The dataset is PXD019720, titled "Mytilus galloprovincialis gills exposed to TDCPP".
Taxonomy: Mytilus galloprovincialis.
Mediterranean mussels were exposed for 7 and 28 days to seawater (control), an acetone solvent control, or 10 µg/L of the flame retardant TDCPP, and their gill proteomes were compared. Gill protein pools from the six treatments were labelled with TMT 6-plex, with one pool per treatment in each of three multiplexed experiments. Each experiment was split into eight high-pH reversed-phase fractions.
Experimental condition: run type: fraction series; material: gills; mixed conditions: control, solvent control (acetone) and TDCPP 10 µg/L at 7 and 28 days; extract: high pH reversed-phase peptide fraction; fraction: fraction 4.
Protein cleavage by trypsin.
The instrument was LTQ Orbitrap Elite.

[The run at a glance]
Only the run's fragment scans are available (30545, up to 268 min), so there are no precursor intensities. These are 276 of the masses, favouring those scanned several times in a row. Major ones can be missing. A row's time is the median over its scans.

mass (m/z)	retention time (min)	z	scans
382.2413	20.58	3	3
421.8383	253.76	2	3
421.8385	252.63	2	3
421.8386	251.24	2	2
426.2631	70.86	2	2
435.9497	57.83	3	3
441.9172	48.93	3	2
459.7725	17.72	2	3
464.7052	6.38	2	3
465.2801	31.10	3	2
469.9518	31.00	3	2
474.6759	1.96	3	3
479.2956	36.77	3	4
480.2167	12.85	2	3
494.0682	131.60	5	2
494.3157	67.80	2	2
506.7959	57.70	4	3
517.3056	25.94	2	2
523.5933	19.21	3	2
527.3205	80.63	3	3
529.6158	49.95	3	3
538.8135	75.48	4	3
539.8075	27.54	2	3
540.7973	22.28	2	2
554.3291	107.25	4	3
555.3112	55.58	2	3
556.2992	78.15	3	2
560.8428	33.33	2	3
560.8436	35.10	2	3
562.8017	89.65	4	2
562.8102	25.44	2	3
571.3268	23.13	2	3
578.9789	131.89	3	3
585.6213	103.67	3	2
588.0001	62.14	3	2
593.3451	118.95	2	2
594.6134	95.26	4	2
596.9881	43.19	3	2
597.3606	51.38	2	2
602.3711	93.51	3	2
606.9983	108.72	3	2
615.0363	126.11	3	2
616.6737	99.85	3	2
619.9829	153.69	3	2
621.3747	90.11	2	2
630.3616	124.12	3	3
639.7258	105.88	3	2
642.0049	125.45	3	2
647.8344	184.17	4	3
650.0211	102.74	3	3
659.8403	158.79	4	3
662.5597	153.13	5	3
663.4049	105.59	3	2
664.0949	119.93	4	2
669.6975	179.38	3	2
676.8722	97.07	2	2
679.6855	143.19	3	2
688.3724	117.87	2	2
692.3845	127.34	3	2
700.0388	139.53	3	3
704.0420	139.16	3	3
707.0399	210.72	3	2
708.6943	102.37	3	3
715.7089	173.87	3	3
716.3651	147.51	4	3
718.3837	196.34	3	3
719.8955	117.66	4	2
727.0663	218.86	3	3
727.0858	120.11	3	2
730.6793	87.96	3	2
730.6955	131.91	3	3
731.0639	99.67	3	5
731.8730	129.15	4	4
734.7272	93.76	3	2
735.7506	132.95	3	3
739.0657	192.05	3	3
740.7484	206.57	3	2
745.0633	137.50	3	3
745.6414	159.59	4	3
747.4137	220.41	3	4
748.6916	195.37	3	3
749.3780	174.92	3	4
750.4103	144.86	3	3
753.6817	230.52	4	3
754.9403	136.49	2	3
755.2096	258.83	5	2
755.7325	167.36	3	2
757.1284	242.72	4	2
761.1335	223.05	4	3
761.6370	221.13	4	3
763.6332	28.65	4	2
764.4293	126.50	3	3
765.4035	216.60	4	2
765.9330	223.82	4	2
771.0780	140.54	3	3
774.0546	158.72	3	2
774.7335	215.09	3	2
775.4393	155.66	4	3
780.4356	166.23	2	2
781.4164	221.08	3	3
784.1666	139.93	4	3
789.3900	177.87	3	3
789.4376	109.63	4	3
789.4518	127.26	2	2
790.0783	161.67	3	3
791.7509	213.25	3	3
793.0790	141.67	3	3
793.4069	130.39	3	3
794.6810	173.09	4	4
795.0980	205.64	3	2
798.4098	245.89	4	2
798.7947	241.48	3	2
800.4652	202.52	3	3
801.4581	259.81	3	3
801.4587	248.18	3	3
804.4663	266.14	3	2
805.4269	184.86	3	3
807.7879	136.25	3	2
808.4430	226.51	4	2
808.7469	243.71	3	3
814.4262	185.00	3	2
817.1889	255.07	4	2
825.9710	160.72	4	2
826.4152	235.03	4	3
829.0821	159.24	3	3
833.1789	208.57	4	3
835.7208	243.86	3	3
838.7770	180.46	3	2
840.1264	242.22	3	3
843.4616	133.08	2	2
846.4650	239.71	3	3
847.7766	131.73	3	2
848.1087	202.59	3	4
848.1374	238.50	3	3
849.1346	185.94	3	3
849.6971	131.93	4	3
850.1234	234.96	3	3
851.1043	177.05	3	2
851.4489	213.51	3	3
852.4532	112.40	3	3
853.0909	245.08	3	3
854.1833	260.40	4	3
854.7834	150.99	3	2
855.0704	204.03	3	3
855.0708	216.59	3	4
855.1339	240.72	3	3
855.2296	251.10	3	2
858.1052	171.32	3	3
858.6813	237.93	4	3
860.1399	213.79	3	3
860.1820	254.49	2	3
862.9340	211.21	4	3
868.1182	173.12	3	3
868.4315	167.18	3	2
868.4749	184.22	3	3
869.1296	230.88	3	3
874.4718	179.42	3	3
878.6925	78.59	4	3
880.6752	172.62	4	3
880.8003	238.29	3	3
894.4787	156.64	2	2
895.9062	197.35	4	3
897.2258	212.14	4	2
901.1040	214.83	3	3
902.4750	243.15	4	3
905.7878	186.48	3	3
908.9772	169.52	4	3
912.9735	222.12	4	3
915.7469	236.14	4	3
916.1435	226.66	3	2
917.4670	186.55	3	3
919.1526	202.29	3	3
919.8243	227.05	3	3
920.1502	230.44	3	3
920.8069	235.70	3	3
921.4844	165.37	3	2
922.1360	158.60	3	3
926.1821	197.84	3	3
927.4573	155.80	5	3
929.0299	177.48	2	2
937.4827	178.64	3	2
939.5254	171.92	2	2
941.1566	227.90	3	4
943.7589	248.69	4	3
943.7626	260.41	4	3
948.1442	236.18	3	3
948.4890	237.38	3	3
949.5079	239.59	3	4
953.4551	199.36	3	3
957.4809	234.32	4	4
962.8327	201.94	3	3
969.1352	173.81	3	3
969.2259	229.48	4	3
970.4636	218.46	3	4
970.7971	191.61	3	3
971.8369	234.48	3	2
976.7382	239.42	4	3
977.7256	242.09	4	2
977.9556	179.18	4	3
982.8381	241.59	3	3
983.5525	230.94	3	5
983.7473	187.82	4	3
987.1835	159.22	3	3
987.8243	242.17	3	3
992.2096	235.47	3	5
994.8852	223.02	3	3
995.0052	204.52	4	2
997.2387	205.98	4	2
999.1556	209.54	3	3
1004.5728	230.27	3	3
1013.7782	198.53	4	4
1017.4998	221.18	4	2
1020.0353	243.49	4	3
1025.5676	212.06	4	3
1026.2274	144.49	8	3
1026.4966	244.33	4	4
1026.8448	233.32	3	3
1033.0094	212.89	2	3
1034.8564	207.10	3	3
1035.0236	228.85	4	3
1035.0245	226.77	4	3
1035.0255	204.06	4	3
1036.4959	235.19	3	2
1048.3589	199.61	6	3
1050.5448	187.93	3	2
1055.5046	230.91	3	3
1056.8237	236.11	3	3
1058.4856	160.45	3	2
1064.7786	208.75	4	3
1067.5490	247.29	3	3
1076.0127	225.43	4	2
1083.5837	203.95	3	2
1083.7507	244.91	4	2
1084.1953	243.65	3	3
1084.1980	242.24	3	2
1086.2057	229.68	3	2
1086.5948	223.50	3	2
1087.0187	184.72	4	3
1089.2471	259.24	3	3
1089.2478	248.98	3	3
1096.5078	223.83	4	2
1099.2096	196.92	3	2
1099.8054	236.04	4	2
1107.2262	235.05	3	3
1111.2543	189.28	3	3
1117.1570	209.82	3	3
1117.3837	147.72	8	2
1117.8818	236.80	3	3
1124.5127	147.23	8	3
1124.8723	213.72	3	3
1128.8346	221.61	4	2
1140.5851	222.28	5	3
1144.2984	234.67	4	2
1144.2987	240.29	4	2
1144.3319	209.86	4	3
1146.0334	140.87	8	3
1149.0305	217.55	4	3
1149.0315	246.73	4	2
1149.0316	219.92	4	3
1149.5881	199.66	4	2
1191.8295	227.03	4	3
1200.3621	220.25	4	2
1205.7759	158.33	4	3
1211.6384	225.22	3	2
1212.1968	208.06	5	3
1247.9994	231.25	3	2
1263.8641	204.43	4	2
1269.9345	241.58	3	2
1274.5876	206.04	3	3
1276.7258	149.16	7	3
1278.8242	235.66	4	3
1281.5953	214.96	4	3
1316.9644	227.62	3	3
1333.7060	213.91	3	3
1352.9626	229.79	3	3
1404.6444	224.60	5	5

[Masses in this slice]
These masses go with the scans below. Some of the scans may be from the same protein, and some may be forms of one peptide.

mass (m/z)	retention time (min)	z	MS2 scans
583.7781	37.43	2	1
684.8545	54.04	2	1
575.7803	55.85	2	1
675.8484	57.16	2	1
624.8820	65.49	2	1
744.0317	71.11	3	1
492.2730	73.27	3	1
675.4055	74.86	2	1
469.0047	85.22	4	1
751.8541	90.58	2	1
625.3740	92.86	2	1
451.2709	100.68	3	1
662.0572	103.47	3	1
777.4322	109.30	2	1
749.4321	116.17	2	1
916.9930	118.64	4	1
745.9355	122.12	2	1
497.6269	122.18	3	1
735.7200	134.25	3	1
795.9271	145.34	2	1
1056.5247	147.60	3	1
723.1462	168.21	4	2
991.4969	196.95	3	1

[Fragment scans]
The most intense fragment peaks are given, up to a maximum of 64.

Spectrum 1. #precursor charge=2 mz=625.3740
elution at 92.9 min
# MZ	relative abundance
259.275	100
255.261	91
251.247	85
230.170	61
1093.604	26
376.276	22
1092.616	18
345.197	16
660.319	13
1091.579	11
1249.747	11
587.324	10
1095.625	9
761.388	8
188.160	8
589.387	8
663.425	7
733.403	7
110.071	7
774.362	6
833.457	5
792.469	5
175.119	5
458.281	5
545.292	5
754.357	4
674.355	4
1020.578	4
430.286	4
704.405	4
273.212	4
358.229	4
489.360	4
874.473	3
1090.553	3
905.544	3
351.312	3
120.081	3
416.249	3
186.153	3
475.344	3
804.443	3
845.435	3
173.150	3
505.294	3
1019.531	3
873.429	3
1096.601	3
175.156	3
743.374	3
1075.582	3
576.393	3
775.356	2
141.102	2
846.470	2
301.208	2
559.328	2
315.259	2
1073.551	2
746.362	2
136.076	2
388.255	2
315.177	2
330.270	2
Top candidate: [+229.1629]-DIESSIK[+229.1629] - highly likely
From: Annexin (MGAL_10B077544, A0A8B6CAA6)
Fragment assignments: y1+ 376.28; y2+ 489.36; y3+ 576.39; y4+ 663.43; y5+ 792.47; y6+ 905.54; b1+ 345.20; b2+ 458.28; b3+ 587.32; b4+ 674.36; b5+ 761.39; b6+ 874.47; b5-H2O+ 743.37; a2+ 430.29; a3+ 559.33; precursor+ 1249.75; tag ion 230.17

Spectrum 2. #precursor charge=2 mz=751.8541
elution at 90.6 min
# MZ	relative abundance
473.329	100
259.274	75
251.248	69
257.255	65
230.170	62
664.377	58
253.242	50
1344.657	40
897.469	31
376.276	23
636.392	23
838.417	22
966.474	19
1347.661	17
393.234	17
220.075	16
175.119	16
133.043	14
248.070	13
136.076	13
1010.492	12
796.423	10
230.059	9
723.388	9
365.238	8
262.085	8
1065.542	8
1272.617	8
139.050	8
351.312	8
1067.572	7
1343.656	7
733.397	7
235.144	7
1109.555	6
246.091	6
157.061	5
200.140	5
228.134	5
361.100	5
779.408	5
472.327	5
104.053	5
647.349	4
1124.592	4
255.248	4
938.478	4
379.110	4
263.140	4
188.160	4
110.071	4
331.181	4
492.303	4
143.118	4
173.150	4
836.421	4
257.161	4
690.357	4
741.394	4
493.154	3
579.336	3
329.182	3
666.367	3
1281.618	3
Top candidate: C[+57.0215]SMGGITC[+57.0215]YPK[+229.1629] - almost certain
From: Uncharacterized protein (MGAL_10B030373, A0A8B6DR16)
Fragment assignments: y1+ 376.28; y2+ 473.33; y3+ 636.39; y4+ 796.42; y5+ 897.47; y7+ 1067.57; y8+ 1124.59; b2+ 248.07; b3+ 379.11; b5+ 493.15; b2-H2O+ 230.06; b3-H2O+ 361.10; a1+ 133.04; a2+ 220.08; int(GGI) 228.13; int(MGG) 246.09; int(GGIT) 329.18; M immonium 104.05; Y immonium 136.08; tag ion 230.17

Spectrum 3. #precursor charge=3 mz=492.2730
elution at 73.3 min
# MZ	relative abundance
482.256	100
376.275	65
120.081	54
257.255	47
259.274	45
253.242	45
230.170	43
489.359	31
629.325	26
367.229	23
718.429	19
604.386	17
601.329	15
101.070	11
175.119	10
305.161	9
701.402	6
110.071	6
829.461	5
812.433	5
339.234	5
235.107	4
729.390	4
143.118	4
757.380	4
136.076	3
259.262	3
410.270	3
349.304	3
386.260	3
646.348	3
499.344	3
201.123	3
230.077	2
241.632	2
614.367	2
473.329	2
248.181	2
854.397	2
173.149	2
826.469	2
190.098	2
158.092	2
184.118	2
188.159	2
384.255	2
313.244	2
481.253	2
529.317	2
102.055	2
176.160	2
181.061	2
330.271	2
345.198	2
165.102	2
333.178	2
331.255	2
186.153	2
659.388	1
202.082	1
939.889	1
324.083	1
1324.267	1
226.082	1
Top candidate: [+229.1629]-HDFQNDLK[+229.1629] - almost certain
From: Uncharacterized protein (MGAL_10B007446, A0A8B6CXF7)
Fragment assignments: y1+ 376.28; y2+ 489.36; y3+ 604.39; y4+ 718.43; b1+ 367.23; b1++ 184.12; b2+ 482.26; b2++ 241.63; b3+ 629.33; b4+ 757.38; y4-NH3+ 701.40; y5-NH3+ 829.46; b5-NH3+ 854.40; a1+ 339.23; a3+ 601.33; a4+ 729.39; int(ND-CO) 202.08; int(ND) 230.08; Q immonium 101.07; H immonium 110.07; F immonium 120.08; tag ion 230.17

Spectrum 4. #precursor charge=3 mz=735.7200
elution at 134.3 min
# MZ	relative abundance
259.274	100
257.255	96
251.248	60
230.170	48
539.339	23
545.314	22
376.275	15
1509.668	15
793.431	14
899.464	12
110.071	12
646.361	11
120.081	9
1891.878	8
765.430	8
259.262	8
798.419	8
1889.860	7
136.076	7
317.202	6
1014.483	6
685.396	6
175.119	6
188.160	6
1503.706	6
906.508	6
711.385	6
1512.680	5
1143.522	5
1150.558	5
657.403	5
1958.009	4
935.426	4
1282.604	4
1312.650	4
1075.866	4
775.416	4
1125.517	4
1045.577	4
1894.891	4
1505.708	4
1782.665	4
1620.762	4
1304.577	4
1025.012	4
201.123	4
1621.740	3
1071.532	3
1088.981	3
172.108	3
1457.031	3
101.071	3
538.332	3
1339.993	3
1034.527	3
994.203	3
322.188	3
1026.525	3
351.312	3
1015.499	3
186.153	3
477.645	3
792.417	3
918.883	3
Top candidate: [+229.1629]-SLDTFIREDTSGDYK[+229.1629] - almost certain
From: Annexin (MGAL_10B077544, A0A8B6CAA6)
Fragment assignments: y1+ 376.28; y2+ 539.34; y4+ 711.39; y5+ 798.42; y6+ 899.46; y7+ 1014.48; y8+ 1143.52; b1+ 317.20; b3+ 545.31; b4+ 646.36; b5+ 793.43; b6+ 906.51; y8-H2O+ 1125.52; y9-NH3+ 1282.60; b5-H2O+ 775.42; b7-NH3+ 1045.58; a5+ 765.43; F immonium 120.08; Y immonium 136.08; tag ion 230.17

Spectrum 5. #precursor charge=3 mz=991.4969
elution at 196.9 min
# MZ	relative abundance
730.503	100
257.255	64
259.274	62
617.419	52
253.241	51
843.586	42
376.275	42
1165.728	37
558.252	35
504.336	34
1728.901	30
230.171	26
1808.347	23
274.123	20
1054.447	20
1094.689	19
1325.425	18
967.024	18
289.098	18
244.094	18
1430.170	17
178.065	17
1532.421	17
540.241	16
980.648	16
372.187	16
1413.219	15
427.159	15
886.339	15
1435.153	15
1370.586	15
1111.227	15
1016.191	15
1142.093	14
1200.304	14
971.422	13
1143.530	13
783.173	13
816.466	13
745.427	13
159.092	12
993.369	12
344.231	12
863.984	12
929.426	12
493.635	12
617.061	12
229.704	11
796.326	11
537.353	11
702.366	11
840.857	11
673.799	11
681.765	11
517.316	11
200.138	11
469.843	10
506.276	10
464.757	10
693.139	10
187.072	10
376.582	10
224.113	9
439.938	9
Top candidate: DAGSNLVIC[+57.0215]QWGFDDEANHLLLQK[+229.1629] - almost certain
From: T-complex protein 1 subunit epsilon (MGAL_10B076912, A0A8B6BGH3)
Fragment assignments: y1+ 376.28; y2+ 504.34; y3+ 617.42; y4+ 730.50; y5+ 843.59; y6+ 980.65; y7+ 1094.69; y8+ 1165.73; y13+ 1728.90; b2+ 187.07; b3+ 244.09; b6+ 558.25; b5-H2O+ 427.16; b6-H2O+ 540.24; int(GSNL) 372.19; W immonium 159.09; tag ion 230.17

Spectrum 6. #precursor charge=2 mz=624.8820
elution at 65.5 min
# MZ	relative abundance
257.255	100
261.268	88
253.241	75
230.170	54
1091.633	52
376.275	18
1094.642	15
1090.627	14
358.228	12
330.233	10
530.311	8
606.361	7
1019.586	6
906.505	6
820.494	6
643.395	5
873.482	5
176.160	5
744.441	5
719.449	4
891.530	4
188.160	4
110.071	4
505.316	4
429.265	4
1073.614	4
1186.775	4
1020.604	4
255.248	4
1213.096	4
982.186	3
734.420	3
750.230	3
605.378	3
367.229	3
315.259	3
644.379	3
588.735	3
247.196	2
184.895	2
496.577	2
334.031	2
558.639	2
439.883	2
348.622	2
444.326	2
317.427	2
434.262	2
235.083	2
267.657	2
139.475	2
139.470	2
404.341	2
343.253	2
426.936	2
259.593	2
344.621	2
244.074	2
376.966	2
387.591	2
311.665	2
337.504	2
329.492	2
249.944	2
Top candidate: [+229.1629]-QATLTEK[+229.1629] - highly likely
From: Numb (MGAL_10B030547, A0A8B6DVH1)
Fragment assignments: y1+ 376.28; y2+ 505.32; y3+ 606.36; y4+ 719.45; y5+ 820.49; y6+ 891.53; b1+ 358.23; b2+ 429.27; b3+ 530.31; b4+ 643.40; b5+ 744.44; b6+ 873.48; a1+ 330.23; tag ion 230.17

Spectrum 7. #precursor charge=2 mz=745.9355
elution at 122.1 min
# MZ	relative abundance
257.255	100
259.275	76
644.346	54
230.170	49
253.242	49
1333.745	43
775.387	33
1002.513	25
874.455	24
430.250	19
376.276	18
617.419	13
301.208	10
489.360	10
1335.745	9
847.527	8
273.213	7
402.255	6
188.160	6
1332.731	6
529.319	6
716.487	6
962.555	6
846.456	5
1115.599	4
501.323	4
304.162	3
Top candidate: [+229.1629]-AEVDMVQIK[+229.1629] - almost certain
From: Annexin (MGAL_10B077544, A0A8B6CAA6)
Fragment assignments: y1+ 376.28; y2+ 489.36; y3+ 617.42; y4+ 716.49; y5+ 847.53; y6+ 962.56; b1+ 301.21; b2+ 430.25; b3+ 529.32; b4+ 644.35; b5+ 775.39; b6+ 874.46; b7+ 1002.51; b8+ 1115.60; a1+ 273.21; a2+ 402.26; a3+ 501.32; a6+ 846.46; tag ion 230.17

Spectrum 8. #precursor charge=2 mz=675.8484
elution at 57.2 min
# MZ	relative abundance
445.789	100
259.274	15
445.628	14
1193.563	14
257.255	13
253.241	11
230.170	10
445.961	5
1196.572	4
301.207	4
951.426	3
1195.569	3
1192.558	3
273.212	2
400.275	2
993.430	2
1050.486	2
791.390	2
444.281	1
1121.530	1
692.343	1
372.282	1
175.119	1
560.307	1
Top candidate: [+229.1629]-AVC[+57.0215]C[+57.0215]T[-18.0106]DGK[+229.1629] - less likely; alternatively [+229.1629]-AVC[+57.0215]C[+57.0215]TD[-18.0106]GK[+229.1629] - less likely
From: Granulins domain-containing protein (MGAL_10B073416, A0A8B6EV71), if the peptide is right
Fragment assignments (top candidate): y5+ 791.39; y6+ 951.43; y7+ 1050.49; b1+ 301.21; b2+ 400.28; b3+ 560.31; a1+ 273.21; a2+ 372.28; tag ion 230.17

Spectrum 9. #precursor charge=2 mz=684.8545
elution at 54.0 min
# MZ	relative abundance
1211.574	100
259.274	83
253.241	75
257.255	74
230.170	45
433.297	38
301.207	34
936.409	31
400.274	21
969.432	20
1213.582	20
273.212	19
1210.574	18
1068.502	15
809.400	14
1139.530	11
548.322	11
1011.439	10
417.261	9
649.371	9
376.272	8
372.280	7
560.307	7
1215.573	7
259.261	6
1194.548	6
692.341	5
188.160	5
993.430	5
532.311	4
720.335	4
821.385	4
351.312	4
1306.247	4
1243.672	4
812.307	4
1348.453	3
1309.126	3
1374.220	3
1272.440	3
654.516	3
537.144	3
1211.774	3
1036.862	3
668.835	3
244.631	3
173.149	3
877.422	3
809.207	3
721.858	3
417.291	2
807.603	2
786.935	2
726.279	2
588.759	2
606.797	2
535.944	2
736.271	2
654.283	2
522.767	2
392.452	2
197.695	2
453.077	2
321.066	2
Top candidate: [+229.1629]-AVC[+57.0215]C[+57.0215]TDGK[+229.1629] - almost certain
From: Granulins domain-containing protein (MGAL_10B073416, A0A8B6EV71)
Fragment assignments: y1+ 376.27; y2+ 433.30; y3+ 548.32; y4+ 649.37; y5+ 809.40; y6+ 969.43; y7+ 1068.50; b1+ 301.21; b2+ 400.27; b3+ 560.31; b4+ 720.34; b5+ 821.39; b6+ 936.41; b7+ 993.43; a1+ 273.21; a2+ 372.28; a3+ 532.31; a4+ 692.34; int(C[+57.0215]C[+57.0215]TD) 537.14; tag ion 230.17

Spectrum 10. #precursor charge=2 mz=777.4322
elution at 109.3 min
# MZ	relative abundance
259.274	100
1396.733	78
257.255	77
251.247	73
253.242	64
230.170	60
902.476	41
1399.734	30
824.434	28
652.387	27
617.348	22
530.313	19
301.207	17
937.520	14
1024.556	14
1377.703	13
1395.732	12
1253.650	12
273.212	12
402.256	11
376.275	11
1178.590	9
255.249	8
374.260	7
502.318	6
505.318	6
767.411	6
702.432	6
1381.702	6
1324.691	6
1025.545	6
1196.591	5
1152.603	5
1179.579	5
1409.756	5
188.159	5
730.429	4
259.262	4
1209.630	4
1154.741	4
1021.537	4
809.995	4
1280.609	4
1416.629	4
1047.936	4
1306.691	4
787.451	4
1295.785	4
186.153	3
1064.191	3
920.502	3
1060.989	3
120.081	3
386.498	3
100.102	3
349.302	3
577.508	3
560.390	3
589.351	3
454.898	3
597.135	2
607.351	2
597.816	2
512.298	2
Top candidate: [+229.1629]-ATQSLGDFEK[+229.1629] - almost certain
From: Arachidonate 5-lipoxygenase (MGAL_10B037563, A0A8B6EVT8)
Fragment assignments: y1+ 376.28; y2+ 505.32; y3+ 652.39; y4+ 767.41; y5+ 824.43; y6+ 937.52; y7+ 1024.56; y8+ 1152.60; y9+ 1253.65; b1+ 301.21; b2+ 402.26; b3+ 530.31; b4+ 617.35; b5+ 730.43; b6+ 787.45; b7+ 902.48; b9+ 1178.59; b3-H2O+ 512.30; a1+ 273.21; a2+ 374.26; a3+ 502.32; a4+ 589.35; a5+ 702.43; F immonium 120.08; tag ion 230.17

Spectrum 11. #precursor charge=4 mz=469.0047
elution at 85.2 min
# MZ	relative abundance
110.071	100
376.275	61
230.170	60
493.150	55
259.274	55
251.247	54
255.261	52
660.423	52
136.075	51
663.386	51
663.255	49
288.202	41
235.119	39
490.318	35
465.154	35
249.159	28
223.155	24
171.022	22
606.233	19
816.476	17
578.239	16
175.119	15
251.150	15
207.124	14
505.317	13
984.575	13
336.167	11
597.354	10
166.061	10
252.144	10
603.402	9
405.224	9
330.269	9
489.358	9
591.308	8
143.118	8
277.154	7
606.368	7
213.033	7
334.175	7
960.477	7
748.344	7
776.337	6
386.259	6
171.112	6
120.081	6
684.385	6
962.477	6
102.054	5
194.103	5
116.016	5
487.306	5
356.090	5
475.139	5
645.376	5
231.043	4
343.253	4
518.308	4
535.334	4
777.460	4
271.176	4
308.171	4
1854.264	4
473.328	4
Top candidate: no peptide assigned

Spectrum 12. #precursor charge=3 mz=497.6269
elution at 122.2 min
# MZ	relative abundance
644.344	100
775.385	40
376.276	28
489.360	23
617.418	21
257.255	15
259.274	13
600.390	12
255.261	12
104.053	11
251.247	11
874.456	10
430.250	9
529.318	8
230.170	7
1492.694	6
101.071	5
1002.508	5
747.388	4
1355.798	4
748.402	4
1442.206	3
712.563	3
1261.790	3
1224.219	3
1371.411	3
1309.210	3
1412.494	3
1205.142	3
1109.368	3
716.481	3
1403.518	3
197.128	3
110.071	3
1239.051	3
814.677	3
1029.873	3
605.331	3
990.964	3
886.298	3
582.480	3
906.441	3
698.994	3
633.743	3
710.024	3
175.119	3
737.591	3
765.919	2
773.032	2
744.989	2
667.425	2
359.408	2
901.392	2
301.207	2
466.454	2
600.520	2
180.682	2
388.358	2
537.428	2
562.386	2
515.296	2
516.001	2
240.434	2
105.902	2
Same neutral mass as scan 7, in a different charge state and at about the same time. Recurring here: that scan's b4+, b5+, b6+, b7+, y1+, y2+, y3+ and y4+.
Top candidate: [+229.1629]-AEVDMVQIK[+229.1629] - almost certain
From: Annexin (MGAL_10B077544, A0A8B6CAA6)
Fragment assignments: y1+ 376.28; y2+ 489.36; y3+ 617.42; y4+ 716.48; b1+ 301.21; b2+ 430.25; b3+ 529.32; b4+ 644.34; b5+ 775.39; b6+ 874.46; b7+ 1002.51; y3-NH3+ 600.39; a5+ 747.39; Q immonium 101.07; M immonium 104.05; tag ion 230.17

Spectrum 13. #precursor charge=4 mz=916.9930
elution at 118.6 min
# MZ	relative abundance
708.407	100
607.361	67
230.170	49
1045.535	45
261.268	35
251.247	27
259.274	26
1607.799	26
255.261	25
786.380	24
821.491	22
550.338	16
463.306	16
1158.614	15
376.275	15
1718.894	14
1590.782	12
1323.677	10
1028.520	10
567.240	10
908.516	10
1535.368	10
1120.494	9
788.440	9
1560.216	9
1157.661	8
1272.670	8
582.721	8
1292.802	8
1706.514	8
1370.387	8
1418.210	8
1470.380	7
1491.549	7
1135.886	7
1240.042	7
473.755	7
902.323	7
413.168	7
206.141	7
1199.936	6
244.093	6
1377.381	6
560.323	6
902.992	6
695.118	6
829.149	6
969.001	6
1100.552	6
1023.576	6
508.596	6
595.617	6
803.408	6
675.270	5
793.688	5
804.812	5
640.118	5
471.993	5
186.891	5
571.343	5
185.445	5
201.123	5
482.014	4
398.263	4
Top candidate: QDSK[+229.1629]DLEIITTNNK[+229.1629]PGEEATNSLTGSSK[+229.1629] - highly likely
From: Uncharacterized protein (MGAL_10B030373, A0A8B6DR16)
Fragment assignments: y1+ 376.28; y2+ 463.31; y3+ 550.34; y4+ 607.36; y5+ 708.41; y6+ 821.49; y7+ 908.52; b2+ 244.09; b5+ 803.41; b7+ 1045.54; b8+ 1158.61; b5-NH3+ 786.38; int(SL) 201.12; int(PGEE) 413.17; int(DSK[+229.1629]) 560.32; tag ion 230.17

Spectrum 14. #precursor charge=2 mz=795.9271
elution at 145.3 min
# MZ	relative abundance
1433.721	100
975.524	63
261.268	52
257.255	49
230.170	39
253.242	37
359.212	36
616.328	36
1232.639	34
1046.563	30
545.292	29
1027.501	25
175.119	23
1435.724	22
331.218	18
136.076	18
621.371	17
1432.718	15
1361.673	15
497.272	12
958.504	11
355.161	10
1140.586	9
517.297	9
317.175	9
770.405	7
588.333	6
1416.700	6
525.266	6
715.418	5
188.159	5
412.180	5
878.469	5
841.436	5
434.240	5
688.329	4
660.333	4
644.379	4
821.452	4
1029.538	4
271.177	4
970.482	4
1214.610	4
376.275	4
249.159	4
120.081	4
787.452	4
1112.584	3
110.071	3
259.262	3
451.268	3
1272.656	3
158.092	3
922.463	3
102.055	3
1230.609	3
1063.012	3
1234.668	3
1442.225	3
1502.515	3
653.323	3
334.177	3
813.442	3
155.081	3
Top candidate: [+229.1629]-EWAPGAEGLYLR - almost certain
From: Glycoside hydrolase family 13 N-terminal domain-containing protein (MGAL_10B043786, A0A8B6GUK5)
Fragment assignments: y1+ 175.12; y3+ 451.27; y5+ 621.37; y7+ 821.45; y8+ 878.47; y9+ 975.52; y10+ 1046.56; y11+ 1232.64; b1+ 359.21; b2+ 545.29; b3+ 616.33; b5+ 770.41; b6+ 841.44; b7+ 970.48; b8+ 1027.50; b9+ 1140.59; y1-NH3+ 158.09; y2-NH3+ 271.18; y3-NH3+ 434.24; y9-NH3+ 958.50; y10-NH3+ 1029.54; a1+ 331.22; a2+ 517.30; a3+ 588.33; a6+ 813.44; int(PG) 155.08; int(GLY) 334.18; int(PGAE) 355.16; int(PGAEG) 412.18; int(PGAEGL) 525.27; E immonium 102.06; Y immonium 136.08; tag ion 230.17

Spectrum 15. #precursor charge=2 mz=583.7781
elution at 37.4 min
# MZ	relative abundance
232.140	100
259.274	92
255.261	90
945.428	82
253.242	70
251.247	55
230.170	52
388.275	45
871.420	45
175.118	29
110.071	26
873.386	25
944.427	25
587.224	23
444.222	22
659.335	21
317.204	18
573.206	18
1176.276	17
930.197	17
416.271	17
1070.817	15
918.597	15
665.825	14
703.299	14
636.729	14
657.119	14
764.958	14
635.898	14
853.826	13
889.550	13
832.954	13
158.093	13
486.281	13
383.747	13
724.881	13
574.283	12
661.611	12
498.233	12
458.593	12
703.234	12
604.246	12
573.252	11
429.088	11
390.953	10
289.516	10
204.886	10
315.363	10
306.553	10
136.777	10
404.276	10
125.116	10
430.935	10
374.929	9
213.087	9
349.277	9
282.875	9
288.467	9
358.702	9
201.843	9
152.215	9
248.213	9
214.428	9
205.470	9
Top candidate: [+229.1629]-SVM[+15.9949]C[+57.0215]PDGR - almost certain
From: Granulins domain-containing protein (MGAL_10B073416, A0A8B6EV71)
Fragment assignments: y1+ 175.12; y2+ 232.14; y4+ 444.22; y5+ 604.25; b1+ 317.20; b2+ 416.27; y1-NH3+ 158.09; y5-NH3+ 587.22; b4-CH4SO+ 659.34; b6-CH4SO+ 871.42; a2+ 388.28; tag ion 230.17

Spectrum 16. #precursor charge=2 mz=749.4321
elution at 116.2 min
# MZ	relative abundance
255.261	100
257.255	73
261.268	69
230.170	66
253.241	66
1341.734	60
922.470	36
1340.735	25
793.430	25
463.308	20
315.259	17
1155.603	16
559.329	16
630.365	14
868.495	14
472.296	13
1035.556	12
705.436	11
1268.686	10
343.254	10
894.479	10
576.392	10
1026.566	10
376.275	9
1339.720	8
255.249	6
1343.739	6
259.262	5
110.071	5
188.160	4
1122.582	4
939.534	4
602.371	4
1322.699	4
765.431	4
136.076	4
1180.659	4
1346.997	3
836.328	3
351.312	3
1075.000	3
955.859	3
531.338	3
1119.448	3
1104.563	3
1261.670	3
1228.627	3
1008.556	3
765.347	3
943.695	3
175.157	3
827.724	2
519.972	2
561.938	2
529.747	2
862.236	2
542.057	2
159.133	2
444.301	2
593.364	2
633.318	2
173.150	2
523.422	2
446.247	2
Top candidate: [+229.1629]-IESAYEISK[+229.1629] - almost certain
From: Chitinase (MGAL_10B011219, A0A8B6E560)
Fragment assignments: y1+ 376.28; y2+ 463.31; y3+ 576.39; y4+ 705.44; y5+ 868.50; y6+ 939.53; y7+ 1026.57; y8+ 1155.60; b1+ 343.25; b2+ 472.30; b3+ 559.33; b4+ 630.37; b5+ 793.43; b6+ 922.47; b7+ 1035.56; b8+ 1122.58; y7-H2O+ 1008.56; a1+ 315.26; a2+ 444.30; a3+ 531.34; a4+ 602.37; a5+ 765.43; a6+ 894.48; Y immonium 136.08; tag ion 230.17

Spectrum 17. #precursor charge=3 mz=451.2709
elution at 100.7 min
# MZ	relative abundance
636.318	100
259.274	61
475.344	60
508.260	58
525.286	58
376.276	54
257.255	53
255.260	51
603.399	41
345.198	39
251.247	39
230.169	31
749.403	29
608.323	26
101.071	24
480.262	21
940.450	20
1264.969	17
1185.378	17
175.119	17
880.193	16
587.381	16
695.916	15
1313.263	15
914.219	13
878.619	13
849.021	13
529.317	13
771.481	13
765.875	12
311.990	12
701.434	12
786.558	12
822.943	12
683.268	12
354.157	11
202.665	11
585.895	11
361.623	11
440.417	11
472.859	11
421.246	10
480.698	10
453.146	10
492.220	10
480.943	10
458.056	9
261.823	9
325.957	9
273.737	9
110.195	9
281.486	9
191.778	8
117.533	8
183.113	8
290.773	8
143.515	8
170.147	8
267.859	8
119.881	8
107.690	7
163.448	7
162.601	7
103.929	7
Top candidate: [+229.1629]-DYQLQVK[+229.1629] - about even; alternatively [+229.1629]-DYQIQVK[+229.1629] - about even
From: Arachidonate 5-lipoxygenase (MGAL_10B037563, A0A8B6EVT8)
Fragment assignments (top candidate): y1+ 376.28; y2+ 475.34; y3+ 603.40; b1+ 345.20; b2+ 508.26; b3+ 636.32; b4+ 749.40; a2+ 480.26; a3+ 608.32; Q immonium 101.07; tag ion 230.17

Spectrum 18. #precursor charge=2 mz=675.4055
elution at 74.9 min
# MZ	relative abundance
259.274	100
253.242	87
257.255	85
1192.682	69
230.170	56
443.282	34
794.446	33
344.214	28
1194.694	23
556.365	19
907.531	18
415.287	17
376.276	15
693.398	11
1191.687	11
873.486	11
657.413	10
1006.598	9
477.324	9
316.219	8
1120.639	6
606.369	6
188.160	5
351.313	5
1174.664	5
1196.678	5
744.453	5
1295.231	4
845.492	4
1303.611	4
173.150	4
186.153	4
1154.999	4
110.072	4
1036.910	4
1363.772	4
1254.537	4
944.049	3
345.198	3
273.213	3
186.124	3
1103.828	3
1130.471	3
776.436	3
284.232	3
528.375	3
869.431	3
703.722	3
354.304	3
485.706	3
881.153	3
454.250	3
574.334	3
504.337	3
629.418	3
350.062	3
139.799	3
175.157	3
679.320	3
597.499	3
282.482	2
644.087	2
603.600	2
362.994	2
Top candidate: [+229.1629]-NVITSETK[+229.1629] - almost certain
From: Uncharacterized protein (MGAL_10B030373, A0A8B6DR16)
Fragment assignments: y1+ 376.28; y2+ 477.32; y3+ 606.37; y4+ 693.40; y5+ 794.45; y6+ 907.53; y7+ 1006.60; b1+ 344.21; b2+ 443.28; b3+ 556.37; b4+ 657.41; b5+ 744.45; b6+ 873.49; y5-H2O+ 776.44; a1+ 316.22; a2+ 415.29; a3+ 528.38; a4+ 629.42; a6+ 845.49; tag ion 230.17

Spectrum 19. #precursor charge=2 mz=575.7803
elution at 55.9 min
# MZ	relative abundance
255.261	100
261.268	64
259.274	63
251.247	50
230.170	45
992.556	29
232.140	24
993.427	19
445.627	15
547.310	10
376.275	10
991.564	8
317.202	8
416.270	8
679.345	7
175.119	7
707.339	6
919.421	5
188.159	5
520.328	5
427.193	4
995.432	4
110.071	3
Relative to scan 15, the neutral mass is about 16.00 Da lighter. Recurring here: that scan's b1+, b2+, y1+ and y2+.
Top candidate: [+229.1629]-SVMC[+57.0215]PDGR - highly likely
From: Granulins domain-containing protein (MGAL_10B073416, A0A8B6EV71)
Fragment assignments: y1+ 175.12; y2+ 232.14; b1+ 317.20; b2+ 416.27; b3+ 547.31; b4+ 707.34; b6+ 919.42; y4-NH3+ 427.19; a4+ 679.35; tag ion 230.17

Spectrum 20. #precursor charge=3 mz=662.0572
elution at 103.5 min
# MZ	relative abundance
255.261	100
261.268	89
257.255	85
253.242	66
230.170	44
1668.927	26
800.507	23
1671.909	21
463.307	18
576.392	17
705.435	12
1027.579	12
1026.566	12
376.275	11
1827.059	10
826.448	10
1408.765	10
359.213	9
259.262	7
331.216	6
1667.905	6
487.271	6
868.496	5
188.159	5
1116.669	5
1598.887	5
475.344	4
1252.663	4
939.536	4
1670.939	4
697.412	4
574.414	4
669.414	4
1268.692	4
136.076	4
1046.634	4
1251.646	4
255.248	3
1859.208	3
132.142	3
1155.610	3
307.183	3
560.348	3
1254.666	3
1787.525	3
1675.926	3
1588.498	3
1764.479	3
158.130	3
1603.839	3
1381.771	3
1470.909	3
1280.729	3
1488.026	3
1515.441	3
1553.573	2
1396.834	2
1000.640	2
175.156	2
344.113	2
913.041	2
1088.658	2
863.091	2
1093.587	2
Against scan 16, this peptide measures about 486.30 Da heavier. Shared peaks include that scan's y1+, y2+, y3+, y4+, y5+, y6+, y7+ and y8+. Moved by the same mass: that scan's b4+ to 1116.67 (b6+ here), b6+ to 1408.77 (b8+ here).
Top candidate: [+229.1629]-EK[+229.1629]IESAYEISK[+229.1629] - almost certain
From: Chitinase (MGAL_10B011219, A0A8B6E560)
Fragment assignments: y1+ 376.28; y2+ 463.31; y3+ 576.39; y4+ 705.44; y5+ 868.50; y6+ 939.54; y7+ 1026.57; y8+ 1155.61; y9+ 1268.69; b1+ 359.21; b6+ 1116.67; b8+ 1408.77; a1+ 331.22; Y immonium 136.08; tag ion 230.17
Likely interfering peptide: [+229.1629]-EAGPLEK[+229.1629]PEVVK[+229.1629] (3+, m/z 661.74): y2+ 475.34; b3+ 487.27; y3+ 574.41; b5+ 697.41; y5+ 800.51; b6+ 826.45

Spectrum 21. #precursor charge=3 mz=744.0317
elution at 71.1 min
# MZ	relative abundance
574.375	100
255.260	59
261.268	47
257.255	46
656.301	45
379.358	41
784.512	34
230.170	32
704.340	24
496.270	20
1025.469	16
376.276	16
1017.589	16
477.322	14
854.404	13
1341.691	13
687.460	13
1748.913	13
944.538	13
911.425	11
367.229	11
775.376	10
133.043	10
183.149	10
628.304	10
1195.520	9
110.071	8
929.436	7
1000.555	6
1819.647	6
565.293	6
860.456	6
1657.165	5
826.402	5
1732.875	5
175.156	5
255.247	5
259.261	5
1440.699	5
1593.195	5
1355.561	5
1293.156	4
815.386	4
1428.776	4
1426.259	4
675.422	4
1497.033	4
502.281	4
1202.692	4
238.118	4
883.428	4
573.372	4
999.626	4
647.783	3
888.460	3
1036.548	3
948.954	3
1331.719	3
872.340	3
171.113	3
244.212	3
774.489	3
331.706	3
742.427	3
Top candidate: [+229.1629]-HEC[+57.0215]PTGNTC[+57.0215]C[+57.0215]PLPTK[+229.1629] - almost certain
From: Granulins domain-containing protein (MGAL_10B073416, A0A8B6EV71)
Fragment assignments: y1+ 376.28; y2+ 477.32; y3+ 574.38; y4+ 687.46; y5+ 784.51; y6+ 944.54; b1+ 367.23; b2+ 496.27; b3+ 656.30; b5+ 854.40; b6+ 911.43; b7+ 1025.47; a3+ 628.30; a5+ 826.40; a6+ 883.43; H immonium 110.07; C(cam) immonium 133.04; tag ion 230.17

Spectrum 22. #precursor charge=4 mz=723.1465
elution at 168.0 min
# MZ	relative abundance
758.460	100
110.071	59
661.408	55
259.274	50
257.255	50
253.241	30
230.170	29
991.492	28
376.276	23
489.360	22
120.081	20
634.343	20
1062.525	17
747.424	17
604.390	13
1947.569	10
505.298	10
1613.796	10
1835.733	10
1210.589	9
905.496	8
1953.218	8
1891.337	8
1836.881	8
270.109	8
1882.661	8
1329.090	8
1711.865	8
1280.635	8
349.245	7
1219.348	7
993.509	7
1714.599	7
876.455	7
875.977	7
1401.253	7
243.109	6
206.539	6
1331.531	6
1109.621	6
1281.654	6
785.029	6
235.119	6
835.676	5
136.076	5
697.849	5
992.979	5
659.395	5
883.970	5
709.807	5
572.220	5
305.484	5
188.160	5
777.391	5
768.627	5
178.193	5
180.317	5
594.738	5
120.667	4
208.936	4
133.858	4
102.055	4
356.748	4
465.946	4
Top candidate: [+229.1629]-FQELEDAFAK[+229.1629]EEVHPGDLK[+229.1629] - almost certain
From: Tyrosine--tRNA ligase (MGAL_10B057028, A0A8B6CQ86)
Fragment assignments: y1+ 376.28; y2+ 489.36; y3+ 604.39; y4+ 661.41; y5+ 758.46; b2+ 505.30; b3+ 634.34; b4+ 747.42; b6+ 991.49; b7+ 1062.53; b9+ 1280.64; b11++ 883.97; a1+ 349.25; int(HP) 235.12; int(PGD) 270.11; E immonium 102.06; H immonium 110.07; F immonium 120.08; tag ion 230.17

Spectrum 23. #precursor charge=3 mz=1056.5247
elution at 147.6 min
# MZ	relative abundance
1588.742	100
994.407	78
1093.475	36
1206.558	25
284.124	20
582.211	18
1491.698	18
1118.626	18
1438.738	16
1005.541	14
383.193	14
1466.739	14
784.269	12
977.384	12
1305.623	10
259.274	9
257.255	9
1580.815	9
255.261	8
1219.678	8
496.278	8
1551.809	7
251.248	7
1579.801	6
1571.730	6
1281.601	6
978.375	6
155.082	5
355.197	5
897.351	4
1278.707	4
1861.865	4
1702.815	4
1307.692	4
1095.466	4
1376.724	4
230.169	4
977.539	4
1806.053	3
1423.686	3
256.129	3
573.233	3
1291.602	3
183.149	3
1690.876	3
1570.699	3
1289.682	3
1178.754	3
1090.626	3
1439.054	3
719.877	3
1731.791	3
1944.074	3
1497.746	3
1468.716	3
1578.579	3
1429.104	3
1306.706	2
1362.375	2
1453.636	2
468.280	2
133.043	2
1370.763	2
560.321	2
Top candidate: [+229.1629]-K[+229.1629]C[+57.0215]EEITSC[+57.0215]LPGEVIVPISDC[+57.0215]C[+57.0215]SR - almost certain
From: Uncharacterized protein (MGAL_10B030373, A0A8B6DR16)
Fragment assignments: y4+ 582.21; y6+ 784.27; y7+ 897.35; y8+ 994.41; y9+ 1093.48; y10+ 1206.56; y11+ 1305.62; y13+ 1491.70; y14+ 1588.74; y16+ 1861.87; b4+ 1005.54; b5+ 1118.63; b6+ 1219.68; b7+ 1306.71; b8+ 1466.74; y8-NH3+ 977.38; y14-NH3+ 1571.73; b7-NH3+ 1289.68; a5+ 1090.63; a7+ 1278.71; a8+ 1438.74; int(PG) 155.08; int(PGE) 284.12; int(PGEV) 383.19; int(PGEVI) 496.28; int(PISDC[+57.0215]) 573.23; C(cam) immonium 133.04; tag ion 230.17

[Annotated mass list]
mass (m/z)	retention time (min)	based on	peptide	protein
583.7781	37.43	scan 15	[+229.1629]-SVM[+15.9949]C[+57.0215]PDGR	Granulins domain-containing protein (A0A8B6EV71)
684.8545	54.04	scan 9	[+229.1629]-AVC[+57.0215]C[+57.0215]TDGK[+229.1629]	Granulins domain-containing protein (A0A8B6EV71)
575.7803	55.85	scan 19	[+229.1629]-SVMC[+57.0215]PDGR	Granulins domain-containing protein (A0A8B6EV71)
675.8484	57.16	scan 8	[+229.1629]-AVC[+57.0215]C[+57.0215]T[-18.0106]DGK[+229.1629] (only a guess)	Granulins domain-containing protein (A0A8B6EV71), if the peptide is right
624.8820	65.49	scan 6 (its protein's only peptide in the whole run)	[+229.1629]-QATLTEK[+229.1629]	Numb (A0A8B6DVH1) (rests on one peptide)
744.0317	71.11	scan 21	[+229.1629]-HEC[+57.0215]PTGNTC[+57.0215]C[+57.0215]PLPTK[+229.1629]	Granulins domain-containing protein (A0A8B6EV71)
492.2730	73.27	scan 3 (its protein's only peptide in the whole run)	[+229.1629]-HDFQNDLK[+229.1629]	Uncharacterized protein (A0A8B6CXF7) (rests on one peptide)
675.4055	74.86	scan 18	[+229.1629]-NVITSETK[+229.1629]	Uncharacterized protein (A0A8B6DR16)
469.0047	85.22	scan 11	unknown	-
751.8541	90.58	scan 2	C[+57.0215]SMGGITC[+57.0215]YPK[+229.1629]	Uncharacterized protein (A0A8B6DR16)
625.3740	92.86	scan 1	[+229.1629]-DIESSIK[+229.1629]	Annexin (A0A8B6CAA6)
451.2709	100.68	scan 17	[+229.1629]-DYQLQVK[+229.1629] (I or L uncertain)	Arachidonate 5-lipoxygenase (A0A8B6EVT8)
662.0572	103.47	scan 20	[+229.1629]-EK[+229.1629]IESAYEISK[+229.1629]	Chitinase (A0A8B6E560)
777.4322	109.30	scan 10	[+229.1629]-ATQSLGDFEK[+229.1629]	Arachidonate 5-lipoxygenase (A0A8B6EVT8)
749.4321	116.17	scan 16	[+229.1629]-IESAYEISK[+229.1629]	Chitinase (A0A8B6E560)
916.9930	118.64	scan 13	QDSK[+229.1629]DLEIITTNNK[+229.1629]PGEEATNSLTGSSK[+229.1629]	Uncharacterized protein (A0A8B6DR16)
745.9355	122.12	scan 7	[+229.1629]-AEVDMVQIK[+229.1629]	Annexin (A0A8B6CAA6)
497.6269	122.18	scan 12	[+229.1629]-AEVDMVQIK[+229.1629]	Annexin (A0A8B6CAA6)
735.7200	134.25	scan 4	[+229.1629]-SLDTFIREDTSGDYK[+229.1629]	Annexin (A0A8B6CAA6)
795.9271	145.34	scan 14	[+229.1629]-EWAPGAEGLYLR	Glycoside hydrolase family 13 N-terminal domain-containing protein (A0A8B6GUK5)
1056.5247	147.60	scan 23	[+229.1629]-K[+229.1629]C[+57.0215]EEITSC[+57.0215]LPGEVIVPISDC[+57.0215]C[+57.0215]SR	Uncharacterized protein (A0A8B6DR16)
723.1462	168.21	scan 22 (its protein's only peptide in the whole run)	[+229.1629]-FQELEDAFAK[+229.1629]EEVHPGDLK[+229.1629]	Tyrosine--tRNA ligase (A0A8B6CQ86) (rests on one peptide)
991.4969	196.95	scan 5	DAGSNLVIC[+57.0215]QWGFDDEANHLLLQK[+229.1629]	T-complex protein 1 subunit epsilon (A0A8B6BGH3)

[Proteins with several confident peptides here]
- Scans 1, 4, 7 and 12: 3 peptides of Annexin (MGAL_10B077544, A0A8B6CAA6). These scans cover residues 387-393, 444-452 and 462-476 of its 488 residues.
- Scans 2, 13, 18 and 23: 4 peptides of Uncharacterized protein (MGAL_10B030373, A0A8B6DR16). These scans cover residues 1072-1099, 1146-1153, 1553-1563 and 1915-1937 of its 2058 residues.
- Scans 9, 15, 19 and 21: 3 peptides of Granulins domain-containing protein (MGAL_10B073416, A0A8B6EV71). These scans cover residues 35-49, 207-214 and 323-330 of its 1026 residues. Scan 8 may belong here too.
- Scans 10 and 17: 2 peptides of Arachidonate 5-lipoxygenase (MGAL_10B037563, A0A8B6EVT8). These scans cover residues 140-146 and 600-609 of its 660 residues.
- Scans 16 and 20: 2 peptides of Chitinase (MGAL_10B011219, A0A8B6E560). These scans cover residues 452-462 of its 739 residues.